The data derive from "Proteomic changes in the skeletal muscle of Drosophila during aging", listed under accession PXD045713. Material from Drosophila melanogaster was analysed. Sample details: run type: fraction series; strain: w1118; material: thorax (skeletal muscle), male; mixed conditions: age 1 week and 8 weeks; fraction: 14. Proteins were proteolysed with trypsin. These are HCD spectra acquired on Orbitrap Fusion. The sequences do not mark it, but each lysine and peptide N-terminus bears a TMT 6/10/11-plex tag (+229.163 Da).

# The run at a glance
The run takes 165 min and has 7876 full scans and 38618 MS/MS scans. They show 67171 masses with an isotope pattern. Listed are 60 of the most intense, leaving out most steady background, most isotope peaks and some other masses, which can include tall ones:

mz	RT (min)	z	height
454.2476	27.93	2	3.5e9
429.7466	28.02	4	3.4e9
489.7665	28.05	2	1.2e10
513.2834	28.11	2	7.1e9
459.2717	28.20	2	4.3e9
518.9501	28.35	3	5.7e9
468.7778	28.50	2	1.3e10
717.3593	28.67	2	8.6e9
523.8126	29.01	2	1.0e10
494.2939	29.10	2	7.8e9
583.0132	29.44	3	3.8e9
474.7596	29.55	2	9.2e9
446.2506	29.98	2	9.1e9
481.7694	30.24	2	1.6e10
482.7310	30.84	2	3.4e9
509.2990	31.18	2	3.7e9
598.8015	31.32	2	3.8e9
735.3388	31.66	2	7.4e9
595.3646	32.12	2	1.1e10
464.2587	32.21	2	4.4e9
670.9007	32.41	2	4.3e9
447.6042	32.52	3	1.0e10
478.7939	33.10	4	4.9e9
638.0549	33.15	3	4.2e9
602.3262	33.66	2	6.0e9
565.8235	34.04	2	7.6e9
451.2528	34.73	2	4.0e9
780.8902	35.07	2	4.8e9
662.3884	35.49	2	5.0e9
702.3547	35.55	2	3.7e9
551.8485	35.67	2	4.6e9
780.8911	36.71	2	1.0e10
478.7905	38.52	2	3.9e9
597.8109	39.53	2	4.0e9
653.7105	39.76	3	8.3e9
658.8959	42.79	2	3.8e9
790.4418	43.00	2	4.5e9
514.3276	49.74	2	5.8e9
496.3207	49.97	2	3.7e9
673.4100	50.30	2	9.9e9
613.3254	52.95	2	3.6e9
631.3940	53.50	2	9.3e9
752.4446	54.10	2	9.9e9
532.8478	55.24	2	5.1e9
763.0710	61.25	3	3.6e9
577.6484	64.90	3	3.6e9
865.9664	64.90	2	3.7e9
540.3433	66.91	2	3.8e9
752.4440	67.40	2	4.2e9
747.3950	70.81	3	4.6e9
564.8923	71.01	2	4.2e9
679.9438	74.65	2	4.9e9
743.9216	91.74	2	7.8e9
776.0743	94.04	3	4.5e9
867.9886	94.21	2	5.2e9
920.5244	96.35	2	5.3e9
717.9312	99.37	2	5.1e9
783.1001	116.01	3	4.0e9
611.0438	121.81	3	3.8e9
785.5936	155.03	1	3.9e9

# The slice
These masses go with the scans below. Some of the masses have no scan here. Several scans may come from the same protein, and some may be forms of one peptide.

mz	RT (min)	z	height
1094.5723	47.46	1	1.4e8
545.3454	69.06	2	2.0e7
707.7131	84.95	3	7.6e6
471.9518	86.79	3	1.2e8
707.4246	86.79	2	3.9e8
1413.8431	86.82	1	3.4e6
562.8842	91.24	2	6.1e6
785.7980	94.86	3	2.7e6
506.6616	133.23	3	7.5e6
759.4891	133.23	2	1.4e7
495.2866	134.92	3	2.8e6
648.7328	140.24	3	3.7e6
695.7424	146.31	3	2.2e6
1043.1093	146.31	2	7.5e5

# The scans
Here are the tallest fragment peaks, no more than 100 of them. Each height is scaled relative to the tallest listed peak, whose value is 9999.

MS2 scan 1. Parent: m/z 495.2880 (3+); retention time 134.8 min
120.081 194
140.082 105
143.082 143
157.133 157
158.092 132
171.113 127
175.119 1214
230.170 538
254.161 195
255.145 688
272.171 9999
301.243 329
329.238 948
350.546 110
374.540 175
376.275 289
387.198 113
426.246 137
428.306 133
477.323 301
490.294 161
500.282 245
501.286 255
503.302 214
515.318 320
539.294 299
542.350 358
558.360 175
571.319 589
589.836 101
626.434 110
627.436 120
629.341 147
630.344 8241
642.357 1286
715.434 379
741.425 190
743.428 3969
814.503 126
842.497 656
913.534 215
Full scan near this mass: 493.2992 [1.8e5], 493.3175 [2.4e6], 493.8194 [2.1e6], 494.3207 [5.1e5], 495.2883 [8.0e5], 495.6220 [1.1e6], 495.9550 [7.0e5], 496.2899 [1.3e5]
Labelled peaks: y1 +R (175.119), y2 +P (272.171), y3 +D (387.198), y4 +L (500.282), y5 +A (571.319), y6 +A (642.357), y7 +V (741.425), b1 +V (329.238), b2 +W (515.318), b3 +D (630.344), b4 +L (743.428), b5 +V (842.497), b6 +A (913.534), y1-NH3 (158.092), y2-H2O (254.161), y2-NH3 (255.145), a1 (301.243), a4 (715.434), a5 (814.503), AA internal (143.082), VA internal (171.113), cleaved tag (230.170)
Possible sequences: {"VWDLVAALDPR": 0.99}
Source protein: Supernumerary limbs, isoform B (slmb, A0A0B4KHK1)

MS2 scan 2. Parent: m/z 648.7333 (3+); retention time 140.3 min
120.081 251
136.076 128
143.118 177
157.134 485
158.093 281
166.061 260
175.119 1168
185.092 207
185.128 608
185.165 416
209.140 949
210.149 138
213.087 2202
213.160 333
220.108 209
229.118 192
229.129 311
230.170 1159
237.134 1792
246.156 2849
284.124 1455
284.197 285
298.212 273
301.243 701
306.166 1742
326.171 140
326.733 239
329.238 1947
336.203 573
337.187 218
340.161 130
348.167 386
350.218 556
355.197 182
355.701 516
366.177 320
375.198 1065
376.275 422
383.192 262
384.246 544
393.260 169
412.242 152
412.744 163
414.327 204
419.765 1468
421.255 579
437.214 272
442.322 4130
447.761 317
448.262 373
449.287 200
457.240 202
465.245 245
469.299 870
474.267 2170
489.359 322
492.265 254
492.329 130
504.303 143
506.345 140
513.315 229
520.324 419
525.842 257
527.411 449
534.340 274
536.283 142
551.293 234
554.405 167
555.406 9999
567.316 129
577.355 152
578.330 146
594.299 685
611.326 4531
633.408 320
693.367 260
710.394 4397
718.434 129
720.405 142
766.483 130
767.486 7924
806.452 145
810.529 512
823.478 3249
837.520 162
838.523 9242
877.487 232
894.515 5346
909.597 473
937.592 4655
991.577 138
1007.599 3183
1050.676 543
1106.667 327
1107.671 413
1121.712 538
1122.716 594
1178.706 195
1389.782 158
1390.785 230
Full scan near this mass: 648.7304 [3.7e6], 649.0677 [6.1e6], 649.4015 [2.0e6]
Labelled peaks: y1 +R (175.119), y2 +A (246.156), y3 +E (375.198), y4 +V (474.267), y5 +H (611.326), y5++ (306.166), y6 +V (710.394), y6++ (355.701), y7 +I (823.478), y7++ (412.242), y8 +A (894.515), y8++ (447.761), y9 +L (1007.599), y9++ (504.303), y10 +V (1106.667), y13 +PDA (1389.782), b1 +V (329.238), b2 +L (442.322), b3 +L (555.406), b5 +PD (767.486), b6 +A (838.523), b7 +V (937.592), b8 +L (1050.676), b9 +A (1121.712), y1-NH3 (158.093), y2-NH3 (229.129), y4-NH3 (457.240), y5-NH3 (594.299), y6-NH3 (693.367), y7-NH3 (806.452), y8-NH3 (877.487), a1 (301.243), a2 (414.327), a3 (527.411), a6 (810.529), a7 (909.597), LA-CO internal (157.134), PD-CO internal (185.092), LA internal (185.128), VL-CO internal (185.165), VH-CO internal (209.140), PD internal (213.087), VL internal (213.160), VE internal (229.118), VH internal (237.134), PDA internal (284.124), AVL internal (284.197), LAI internal (298.212), LPD internal (326.171), VHV internal (336.203), HVE-H2O internal (348.167), IVH internal (350.218), HVE internal (366.177), PDAV internal (383.192), AIVH internal (421.255), HVEA internal (437.214), IVHV internal (449.287), VHVE internal (465.245), PDAVLA internal (567.316), cleaved tag (230.170), y10 isotope (1107.671), b9 isotope (1122.716), y13 isotope (1390.785)
Possible sequences: {"VLLPDAVLAIVHVEAR": 0.99}
Source protein: JNK-interacting protein 3 (syd, Q9GQF1)

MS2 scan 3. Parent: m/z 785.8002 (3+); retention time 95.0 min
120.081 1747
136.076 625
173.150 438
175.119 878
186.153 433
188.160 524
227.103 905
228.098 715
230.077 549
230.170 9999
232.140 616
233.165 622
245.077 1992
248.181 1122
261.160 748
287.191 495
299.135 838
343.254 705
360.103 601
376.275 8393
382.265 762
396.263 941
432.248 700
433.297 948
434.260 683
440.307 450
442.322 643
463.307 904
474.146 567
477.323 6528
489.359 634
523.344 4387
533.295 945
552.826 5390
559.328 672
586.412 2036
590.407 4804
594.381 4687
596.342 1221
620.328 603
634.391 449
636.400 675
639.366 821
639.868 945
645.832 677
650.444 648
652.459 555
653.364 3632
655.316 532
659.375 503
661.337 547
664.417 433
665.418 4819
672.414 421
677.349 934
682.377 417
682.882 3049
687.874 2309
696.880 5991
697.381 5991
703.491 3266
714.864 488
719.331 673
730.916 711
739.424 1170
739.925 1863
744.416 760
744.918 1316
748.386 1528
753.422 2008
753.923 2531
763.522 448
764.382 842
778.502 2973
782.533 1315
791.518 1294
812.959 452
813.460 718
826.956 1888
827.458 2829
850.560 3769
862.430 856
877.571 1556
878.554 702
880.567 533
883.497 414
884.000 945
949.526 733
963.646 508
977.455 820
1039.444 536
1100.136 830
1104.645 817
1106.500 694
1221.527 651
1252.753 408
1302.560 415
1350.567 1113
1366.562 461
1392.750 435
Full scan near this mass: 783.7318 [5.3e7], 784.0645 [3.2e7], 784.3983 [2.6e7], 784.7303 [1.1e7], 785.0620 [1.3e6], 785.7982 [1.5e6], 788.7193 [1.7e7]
Labelled peaks: y1 +K (376.275), y2 +T (477.323), y3 +I (590.407), y4 +L (703.491), y5 +F (850.560), y6 +I (963.646), b1 +G (287.191), b2 +F (434.260), b3 +K (791.518), b3++ (396.263), b6 +PTD (1104.645), b6++ (552.826), b7++ +S (596.342), b8++ +N (653.364), b9 +S (1392.750), b9++ (696.880), b10++ +I (753.422), b11++ +F (826.956), b12++ +L (883.497), b9-H2O++ (687.874), b10-H2O++ (744.416), a3 (763.522), F immonium (120.081), cleaved tag (230.170), b9++ isotope (697.381), b10-H2O++ isotope (744.918), b10++ isotope (753.923), b11++ isotope (827.458)
Possible sequences: {"GFKPTDSNSIFLITK": 0.99}
Source protein: IP10809p (CG15531, Q4V4B1)

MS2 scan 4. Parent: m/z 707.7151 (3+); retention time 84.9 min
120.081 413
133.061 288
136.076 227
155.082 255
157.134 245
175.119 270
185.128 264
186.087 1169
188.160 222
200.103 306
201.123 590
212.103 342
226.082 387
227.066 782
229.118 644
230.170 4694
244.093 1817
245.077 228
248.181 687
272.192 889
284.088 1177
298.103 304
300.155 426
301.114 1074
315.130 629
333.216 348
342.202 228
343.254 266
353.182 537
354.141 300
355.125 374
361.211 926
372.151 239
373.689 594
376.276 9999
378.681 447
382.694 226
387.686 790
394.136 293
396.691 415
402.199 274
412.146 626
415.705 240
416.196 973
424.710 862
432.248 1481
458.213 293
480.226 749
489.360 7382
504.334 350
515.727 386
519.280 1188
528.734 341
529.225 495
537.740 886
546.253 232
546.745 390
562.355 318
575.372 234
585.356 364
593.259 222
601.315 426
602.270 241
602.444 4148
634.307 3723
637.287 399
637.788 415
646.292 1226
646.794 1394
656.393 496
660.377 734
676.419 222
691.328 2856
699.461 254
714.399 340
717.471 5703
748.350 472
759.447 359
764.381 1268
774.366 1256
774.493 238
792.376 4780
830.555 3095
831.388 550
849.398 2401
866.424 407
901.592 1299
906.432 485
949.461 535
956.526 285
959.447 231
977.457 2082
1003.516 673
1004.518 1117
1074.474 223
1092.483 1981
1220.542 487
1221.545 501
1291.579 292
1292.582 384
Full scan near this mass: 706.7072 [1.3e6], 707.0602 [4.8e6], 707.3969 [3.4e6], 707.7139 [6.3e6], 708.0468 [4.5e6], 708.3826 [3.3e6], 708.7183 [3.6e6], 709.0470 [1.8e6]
Labelled peaks: y1 +K (376.276), y2 +L (489.360), y3 +L (602.444), y4 +D (717.471), y5 +L (830.555), y6 +A (901.592), b1 +M (361.211), b2 +A (432.248), b3 +S (519.280), b4 +D (634.307), b5 +G (691.328), b6 +T (792.376), b7 +G (849.398), b8 +Q (977.457), b9 +D (1092.483), b10 +Q (1220.542), b11 +A (1291.579), y4-H2O (699.461), b6-H2O (774.366), b7-H2O (831.388), b8-H2O (959.447), b9-H2O (1074.474), a1 (333.216), a6 (764.381), a8 (949.461), AL-CO internal (157.134), AL internal (185.128), GQ internal (186.087), QA internal (200.103), LD-CO internal (201.123), LD internal (229.118), QD internal (244.093), ALD internal (300.155), GQD internal (301.114), DQA internal (315.130), LDL internal (342.202), QDQ internal (372.151), cleaved tag (230.170), b10 isotope (1221.545), b11 isotope (1292.582)
Possible sequences: {"MASDGTGQDQALDLLK": 0.99}
Source protein: Transcription elongation factor S-II (TfIIS, P20232)

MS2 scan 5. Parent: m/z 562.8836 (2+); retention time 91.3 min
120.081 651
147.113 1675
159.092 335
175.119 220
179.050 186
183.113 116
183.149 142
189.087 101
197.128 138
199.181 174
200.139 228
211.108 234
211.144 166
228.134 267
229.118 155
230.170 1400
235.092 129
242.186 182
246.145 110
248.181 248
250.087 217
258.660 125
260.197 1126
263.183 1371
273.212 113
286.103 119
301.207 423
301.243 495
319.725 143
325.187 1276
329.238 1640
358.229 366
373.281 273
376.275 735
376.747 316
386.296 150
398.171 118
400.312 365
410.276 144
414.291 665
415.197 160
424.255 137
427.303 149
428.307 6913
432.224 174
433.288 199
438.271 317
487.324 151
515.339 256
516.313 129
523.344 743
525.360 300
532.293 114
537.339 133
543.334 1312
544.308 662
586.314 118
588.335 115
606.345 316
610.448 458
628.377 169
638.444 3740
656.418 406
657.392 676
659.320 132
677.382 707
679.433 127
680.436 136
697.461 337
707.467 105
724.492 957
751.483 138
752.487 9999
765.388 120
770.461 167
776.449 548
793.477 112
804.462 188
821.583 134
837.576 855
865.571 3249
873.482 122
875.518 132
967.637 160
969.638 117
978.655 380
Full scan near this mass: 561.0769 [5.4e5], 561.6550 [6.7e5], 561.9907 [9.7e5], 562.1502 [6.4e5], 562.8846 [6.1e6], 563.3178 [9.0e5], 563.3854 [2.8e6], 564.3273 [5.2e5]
Labelled peaks: -
Possible sequences: not identified

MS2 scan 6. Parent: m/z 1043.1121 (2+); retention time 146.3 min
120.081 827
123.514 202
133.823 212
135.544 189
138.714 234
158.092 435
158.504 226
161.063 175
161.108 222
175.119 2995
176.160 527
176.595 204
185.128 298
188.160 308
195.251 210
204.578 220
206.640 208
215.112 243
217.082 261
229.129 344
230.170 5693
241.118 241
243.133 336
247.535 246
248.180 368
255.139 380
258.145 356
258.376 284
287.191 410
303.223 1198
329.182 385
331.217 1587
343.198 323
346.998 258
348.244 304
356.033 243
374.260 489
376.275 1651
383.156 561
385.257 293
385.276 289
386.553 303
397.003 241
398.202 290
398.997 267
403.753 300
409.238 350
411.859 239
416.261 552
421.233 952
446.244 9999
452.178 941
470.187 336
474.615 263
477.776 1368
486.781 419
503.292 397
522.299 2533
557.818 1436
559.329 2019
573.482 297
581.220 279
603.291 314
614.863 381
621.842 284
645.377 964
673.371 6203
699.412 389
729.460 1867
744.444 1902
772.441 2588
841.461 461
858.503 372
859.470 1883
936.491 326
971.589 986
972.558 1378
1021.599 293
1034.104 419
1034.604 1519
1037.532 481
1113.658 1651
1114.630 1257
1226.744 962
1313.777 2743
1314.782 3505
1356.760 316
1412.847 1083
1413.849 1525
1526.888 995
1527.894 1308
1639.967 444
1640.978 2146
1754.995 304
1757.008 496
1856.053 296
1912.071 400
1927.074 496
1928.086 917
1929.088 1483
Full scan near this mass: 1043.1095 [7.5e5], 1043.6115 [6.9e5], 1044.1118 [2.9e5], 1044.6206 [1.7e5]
Labelled peaks: y1 +R (175.119), y4 +GLA (416.261), y5 +S (503.292), y7 +LL (729.460), y8 +E (858.503), y9 +L (971.589), y11 +AA (1113.658), y12 +L (1226.744), y13 +S (1313.777), y14 +V (1412.847), y15 +N (1526.888), y16 +L (1639.967), y17 +D (1754.995), b1 +T (331.217), b2 +D (446.244), b3 +L (559.329), b4 +N (673.371), b5 +V (772.441), b6 +S (859.470), b7 +L (972.558), b9 +AA (1114.630), b11 +LE (1356.760), y1-NH3 (158.092), y2-NH3 (229.129), b6-H2O (841.461), a1 (303.223), a4 (645.377), a5 (744.444), prec-H2O++ (1034.104), prec-NH3++ (1034.604), LA internal (185.128), LE internal (243.133), LSG internal (258.145), SGLA internal (329.182), SLAA internal (343.198), cleaved tag (230.170), y13 isotope (1314.782), y14 isotope (1413.849), y15 isotope (1527.894)
Possible sequences: {"TDLNVSLAALELLSGLAR": 0.99}
Source protein: Uncharacterized protein, isoform H (CG32689, X2JEC6)

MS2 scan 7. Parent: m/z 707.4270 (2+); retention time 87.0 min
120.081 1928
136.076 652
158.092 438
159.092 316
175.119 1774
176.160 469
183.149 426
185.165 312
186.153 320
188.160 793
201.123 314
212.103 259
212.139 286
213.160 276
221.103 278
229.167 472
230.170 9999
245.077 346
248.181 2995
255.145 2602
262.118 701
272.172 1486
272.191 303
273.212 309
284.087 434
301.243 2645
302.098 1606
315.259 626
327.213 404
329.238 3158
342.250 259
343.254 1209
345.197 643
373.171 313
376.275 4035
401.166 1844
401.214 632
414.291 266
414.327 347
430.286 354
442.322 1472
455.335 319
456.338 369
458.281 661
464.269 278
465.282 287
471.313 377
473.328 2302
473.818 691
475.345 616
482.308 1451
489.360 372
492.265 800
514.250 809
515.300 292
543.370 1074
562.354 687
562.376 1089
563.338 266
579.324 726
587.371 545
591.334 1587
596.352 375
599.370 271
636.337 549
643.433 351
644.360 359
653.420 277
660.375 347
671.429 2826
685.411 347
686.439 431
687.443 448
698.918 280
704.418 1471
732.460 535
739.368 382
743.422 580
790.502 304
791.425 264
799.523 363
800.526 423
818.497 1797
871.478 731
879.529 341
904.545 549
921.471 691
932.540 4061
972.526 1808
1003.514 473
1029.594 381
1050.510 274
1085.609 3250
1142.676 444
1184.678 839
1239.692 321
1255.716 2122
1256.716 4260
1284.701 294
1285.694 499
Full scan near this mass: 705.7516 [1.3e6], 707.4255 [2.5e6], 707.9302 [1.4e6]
Labelled peaks: y1 +R (175.119), y2 +P (272.172), y4 +PL (482.308), y5 +N (596.352), y6 +F (743.422), y7 +Q (871.478), y8 +T (972.526), y9 +L (1085.609), b1 +V (329.238), b2 +L (442.322), b3 +T (543.370), b4 +Q (671.429), b5 +F (818.497), b6 +N (932.540), b7 +P (1029.594), b8 +L (1142.676), y1-NH3 (158.092), y2-NH3 (255.145), y4-NH3 (465.282), y5-NH3 (579.324), b4-H2O (653.420), a1 (301.243), a2 (414.327), a4 (643.433), a5 (790.502), a6 (904.545), prec-NH3++ (698.918), F immonium (120.081), cleaved tag (230.170)
Possible sequences: {"VLTQFNPLPR": 0.99}
Source protein: Inositol-1-monophosphatase (Dmel\CG9391, Q7KTW5)

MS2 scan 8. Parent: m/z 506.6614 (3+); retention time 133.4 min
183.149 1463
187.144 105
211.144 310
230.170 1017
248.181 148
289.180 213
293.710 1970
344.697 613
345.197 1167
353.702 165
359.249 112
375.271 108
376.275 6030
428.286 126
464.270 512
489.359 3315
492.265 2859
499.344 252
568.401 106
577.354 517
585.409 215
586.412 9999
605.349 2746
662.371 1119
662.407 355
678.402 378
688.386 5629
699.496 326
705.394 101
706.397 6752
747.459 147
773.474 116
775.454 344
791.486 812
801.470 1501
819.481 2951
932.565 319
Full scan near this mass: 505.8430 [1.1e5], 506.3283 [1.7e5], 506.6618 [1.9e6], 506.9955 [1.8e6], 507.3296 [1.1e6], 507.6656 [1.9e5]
Labelled peaks: y1 +K (376.275), y2 +I (489.359), y3 +P (586.412), y3++ (293.710), y4 +L (699.496), b1 +D (345.197), b2 +F (492.265), b3 +I (605.349), b4 +T (706.397), b5 +L (819.481), b6 +L (932.565), y1-NH3 (359.249), y3-H2O (568.401), b4-H2O (688.386), b5-H2O (801.470), a2 (464.270), a3 (577.354), a4 (678.402), a5 (791.486), LP-CO internal (183.149), LP internal (211.144), cleaved tag (230.170)
Possible sequences: {"DFITLLPIK": 0.99}
Source protein: Supernumerary limbs, isoform B (slmb, A0A0B4KHK1)

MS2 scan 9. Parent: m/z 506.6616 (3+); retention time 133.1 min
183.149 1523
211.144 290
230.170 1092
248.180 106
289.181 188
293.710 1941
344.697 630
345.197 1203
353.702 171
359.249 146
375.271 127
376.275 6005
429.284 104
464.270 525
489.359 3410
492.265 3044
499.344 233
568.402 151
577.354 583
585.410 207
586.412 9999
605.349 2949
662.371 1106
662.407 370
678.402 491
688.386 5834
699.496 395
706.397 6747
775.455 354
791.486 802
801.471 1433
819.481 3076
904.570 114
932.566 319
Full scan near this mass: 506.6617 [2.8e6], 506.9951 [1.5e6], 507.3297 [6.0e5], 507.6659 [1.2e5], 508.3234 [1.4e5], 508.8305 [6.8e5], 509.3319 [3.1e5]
The same precursor as scan 8 and at about the same time. Shared peaks include that scan's b4, b5, b6, y1, y2, y3, y3++ and y4.
Labelled peaks: y1 +K (376.275), y2 +I (489.359), y3 +P (586.412), y3++ (293.710), y4 +L (699.496), b1 +D (345.197), b2 +F (492.265), b3 +I (605.349), b4 +T (706.397), b5 +L (819.481), b6 +L (932.566), y1-NH3 (359.249), y3-H2O (568.402), b4-H2O (688.386), b5-H2O (801.471), a2 (464.270), a3 (577.354), a4 (678.402), a5 (791.486), a6 (904.570), LP-CO internal (183.149), LP internal (211.144), cleaved tag (230.170)
Possible sequences: {"DFITLLPIK": 0.99}
Source protein: Supernumerary limbs, isoform B (slmb, A0A0B4KHK1)

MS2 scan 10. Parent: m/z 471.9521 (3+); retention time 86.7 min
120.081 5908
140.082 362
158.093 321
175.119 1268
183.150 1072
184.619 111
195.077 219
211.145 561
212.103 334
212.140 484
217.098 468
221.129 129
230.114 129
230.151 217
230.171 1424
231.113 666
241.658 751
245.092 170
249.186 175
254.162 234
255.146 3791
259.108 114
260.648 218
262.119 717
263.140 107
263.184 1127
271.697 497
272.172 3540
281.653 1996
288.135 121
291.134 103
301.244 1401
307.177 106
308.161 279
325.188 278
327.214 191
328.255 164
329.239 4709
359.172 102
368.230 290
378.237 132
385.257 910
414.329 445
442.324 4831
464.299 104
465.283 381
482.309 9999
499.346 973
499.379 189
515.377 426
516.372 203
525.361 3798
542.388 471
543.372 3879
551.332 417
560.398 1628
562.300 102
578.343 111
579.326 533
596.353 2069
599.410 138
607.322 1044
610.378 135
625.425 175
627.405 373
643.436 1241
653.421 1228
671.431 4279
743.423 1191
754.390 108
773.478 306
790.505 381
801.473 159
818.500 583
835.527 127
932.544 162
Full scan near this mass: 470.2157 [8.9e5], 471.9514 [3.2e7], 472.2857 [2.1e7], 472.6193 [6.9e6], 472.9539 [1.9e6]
The same neutral mass as scan 7, in a different charge state and at about the same time. The peaks in common include that scan's b4, b5, b6, y1, y2, y4, y5 and y6.
Labelled peaks: y1 +R (175.119), y2 +P (272.172), y3 +L (385.257), y4 +P (482.309), y4++ (241.658), y5 +N (596.353), y6 +F (743.423), b1 +V (329.239), b2 +L (442.324), b3 +T (543.372), b4 +Q (671.431), b5 +F (818.500), b6 +N (932.544), y1-NH3 (158.093), y2-H2O (254.162), y2-NH3 (255.146), y3-NH3 (368.230), y3-NH3++ (184.619), y4-H2O (464.299), y4-NH3 (465.283), y5-NH3 (579.326), b3-H2O (525.361), b4-H2O (653.421), b5-NH3 (801.473), a1 (301.244), a2 (414.329), a3 (515.377), a4 (643.436), a5 (790.505), PL-CO internal (183.150), PL internal (211.145), NP internal (212.103), TQ internal (230.114), FN internal (262.119), NPL internal (325.188), FNP internal (359.172), F immonium (120.081), cleaved tag (230.171)
Possible sequences: {"VLTQFNPLPR": 0.99}
Source protein: Inositol-1-monophosphatase (Dmel\CG9391, Q7KTW5)

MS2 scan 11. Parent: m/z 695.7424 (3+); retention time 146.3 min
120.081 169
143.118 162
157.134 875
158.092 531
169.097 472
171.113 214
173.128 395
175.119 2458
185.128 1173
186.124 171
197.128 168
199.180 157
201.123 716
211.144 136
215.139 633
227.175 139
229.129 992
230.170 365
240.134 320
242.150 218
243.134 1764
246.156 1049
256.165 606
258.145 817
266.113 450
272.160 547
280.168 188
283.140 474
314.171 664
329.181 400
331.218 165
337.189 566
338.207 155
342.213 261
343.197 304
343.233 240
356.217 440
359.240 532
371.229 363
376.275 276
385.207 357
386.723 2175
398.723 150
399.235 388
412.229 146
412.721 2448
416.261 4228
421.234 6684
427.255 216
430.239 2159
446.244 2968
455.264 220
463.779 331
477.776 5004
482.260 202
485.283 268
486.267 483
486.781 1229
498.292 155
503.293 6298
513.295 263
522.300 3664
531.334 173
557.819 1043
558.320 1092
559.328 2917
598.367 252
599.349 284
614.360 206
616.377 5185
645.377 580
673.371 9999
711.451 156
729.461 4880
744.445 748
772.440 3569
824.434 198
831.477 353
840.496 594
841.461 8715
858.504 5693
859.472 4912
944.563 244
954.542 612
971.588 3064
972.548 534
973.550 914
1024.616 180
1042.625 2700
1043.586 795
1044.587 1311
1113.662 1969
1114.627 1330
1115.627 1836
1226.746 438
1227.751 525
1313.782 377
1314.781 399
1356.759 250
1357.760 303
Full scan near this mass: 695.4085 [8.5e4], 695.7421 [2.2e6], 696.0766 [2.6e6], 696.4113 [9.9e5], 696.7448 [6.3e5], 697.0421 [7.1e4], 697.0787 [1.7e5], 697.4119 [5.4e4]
The same neutral mass as scan 6, at another charge and at about the same time. The peaks in common include that scan's y4, y5, y7, y8, y9, y11, y12 and y13.
Labelled peaks: y1 +R (175.119), y2 +A (246.156), y3 +L (359.240), y4 +G (416.261), y5 +S (503.293), y6 +L (616.377), y7 +L (729.461), y8 +E (858.504), y9 +L (971.588), y10 +A (1042.625), y11 +A (1113.662), y12 +L (1226.746), y13 +S (1313.782), b1 +T (331.218), b2 +D (446.244), b3 +L (559.328), b4 +N (673.371), b5 +V (772.440), b6 +S (859.472), b7 +L (972.548), b8 +A (1043.586), b9 +A (1114.627), b11 +LE (1356.759), y1-NH3 (158.092), y2-NH3 (229.129), y3-NH3 (342.213), y4-NH3 (399.235), y5-H2O (485.283), y5-NH3 (486.267), y6-H2O (598.367), y6-NH3 (599.349), y7-H2O (711.451), y8-H2O (840.496), y10-H2O (1024.616), b6-H2O (841.461), b7-H2O (954.542), a3 (531.334), a4 (645.377), a5 (744.445), a6 (831.477), a7 (944.563), GL-CO internal (143.118), LA-CO internal (157.134), GL internal (171.113), SL-CO internal (173.128), LA internal (185.128), LL-CO internal (199.180), SL internal (201.123), LE-CO internal (215.139), LL internal (227.175), LSG-H2O internal (240.134), GLA internal (242.150), LE internal (243.134), LAA internal (256.165), LSG internal (258.145), SLA internal (272.160), ALE internal (314.171), SGLA internal (329.181), LEL-H2O internal (338.207), SLAA internal (343.197), LEL internal (356.217), VSLA internal (371.229), AALE internal (385.207), ALEL internal (427.255), cleaved tag (230.170), b9 isotope (1115.627), y12 isotope (1227.751), y13 isotope (1314.781), b11 isotope (1357.760)
Possible sequences: {"TDLNVSLAALELLSGLAR": 0.99}
Source protein: Uncharacterized protein, isoform H (CG32689, X2JEC6)

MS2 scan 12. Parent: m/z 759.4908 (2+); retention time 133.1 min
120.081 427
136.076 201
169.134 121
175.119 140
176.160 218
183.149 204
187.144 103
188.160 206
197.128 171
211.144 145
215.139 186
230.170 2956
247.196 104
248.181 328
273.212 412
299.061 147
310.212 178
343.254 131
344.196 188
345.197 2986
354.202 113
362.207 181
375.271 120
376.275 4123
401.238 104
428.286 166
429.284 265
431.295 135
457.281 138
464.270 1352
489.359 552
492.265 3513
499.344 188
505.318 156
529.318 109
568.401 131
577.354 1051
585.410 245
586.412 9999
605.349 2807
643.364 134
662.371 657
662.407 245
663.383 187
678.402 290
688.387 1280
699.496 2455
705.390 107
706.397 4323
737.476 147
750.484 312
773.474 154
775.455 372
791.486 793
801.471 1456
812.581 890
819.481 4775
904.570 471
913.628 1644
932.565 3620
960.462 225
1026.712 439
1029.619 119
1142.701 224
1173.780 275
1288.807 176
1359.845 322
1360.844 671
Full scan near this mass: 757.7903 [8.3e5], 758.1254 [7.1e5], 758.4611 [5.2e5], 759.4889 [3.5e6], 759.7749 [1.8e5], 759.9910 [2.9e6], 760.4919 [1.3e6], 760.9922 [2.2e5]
Same neutral mass as scan 9, in a different charge state and at about the same time. The peaks in common include scan 9's b3, b4, b5, b6, y1, y2, y3 and y4.
Labelled peaks: y1 +K (376.275), y2 +I (489.359), y3 +P (586.412), y4 +L (699.496), y5 +L (812.581), y6 +T (913.628), y7 +I (1026.712), y8 +F (1173.780), b1 +D (345.197), b2 +F (492.265), b3 +I (605.349), b4 +T (706.397), b5 +L (819.481), b6 +L (932.565), b7 +P (1029.619), b8 +I (1142.701), y3-H2O (568.401), b4-H2O (688.387), b5-H2O (801.471), a2 (464.270), a3 (577.354), a4 (678.402), a5 (791.486), a6 (904.570), prec-H2O++ (750.484), LP-CO internal (183.149), IT-CO internal (187.144), IT-H2O internal (197.128), LP internal (211.144), IT internal (215.139), FIT-H2O internal (344.196), FIT internal (362.207), F immonium (120.081), cleaved tag (230.170)
Possible sequences: {"DFITLLPIK": 0.99}
Source protein: Supernumerary limbs, isoform B (slmb, A0A0B4KHK1)

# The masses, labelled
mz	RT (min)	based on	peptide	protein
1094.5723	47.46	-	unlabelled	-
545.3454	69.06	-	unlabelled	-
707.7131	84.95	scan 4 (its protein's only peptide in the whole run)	MASDGTGQDQALDLLK	TfIIS (rests on one peptide)
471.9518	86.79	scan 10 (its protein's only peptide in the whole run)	VLTQFNPLPR	Inositol-1-monophosphatase (Q7KTW5) (rests on one peptide)
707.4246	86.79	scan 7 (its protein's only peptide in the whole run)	VLTQFNPLPR	Inositol-1-monophosphatase (Q7KTW5) (rests on one peptide)
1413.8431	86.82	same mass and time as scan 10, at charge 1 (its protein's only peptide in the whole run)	VLTQFNPLPR	Inositol-1-monophosphatase (Q7KTW5) (rests on one peptide)
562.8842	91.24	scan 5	unlabelled	-
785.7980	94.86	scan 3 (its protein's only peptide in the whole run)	GFKPTDSNSIFLITK	IP10809p (Q4V4B1) (rests on one peptide)
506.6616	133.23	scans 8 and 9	DFITLLPIK	slmb
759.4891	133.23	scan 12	DFITLLPIK	slmb
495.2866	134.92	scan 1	VWDLVAALDPR	slmb
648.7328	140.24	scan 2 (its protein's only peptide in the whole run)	VLLPDAVLAIVHVEAR	syd (rests on one peptide)
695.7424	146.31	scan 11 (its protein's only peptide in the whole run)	TDLNVSLAALELLSGLAR	Uncharacterized protein, isoform H (X2JEC6) (rests on one peptide)
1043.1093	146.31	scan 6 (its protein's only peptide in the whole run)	TDLNVSLAALELLSGLAR	Uncharacterized protein, isoform H (X2JEC6) (rests on one peptide)

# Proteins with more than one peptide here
- Scans 1, 8, 9 and 12: 2 peptides of Supernumerary limbs, isoform B (slmb, A0A0B4KHK1). These scans cover residues 87-95 and 437-447 of its 597 residues.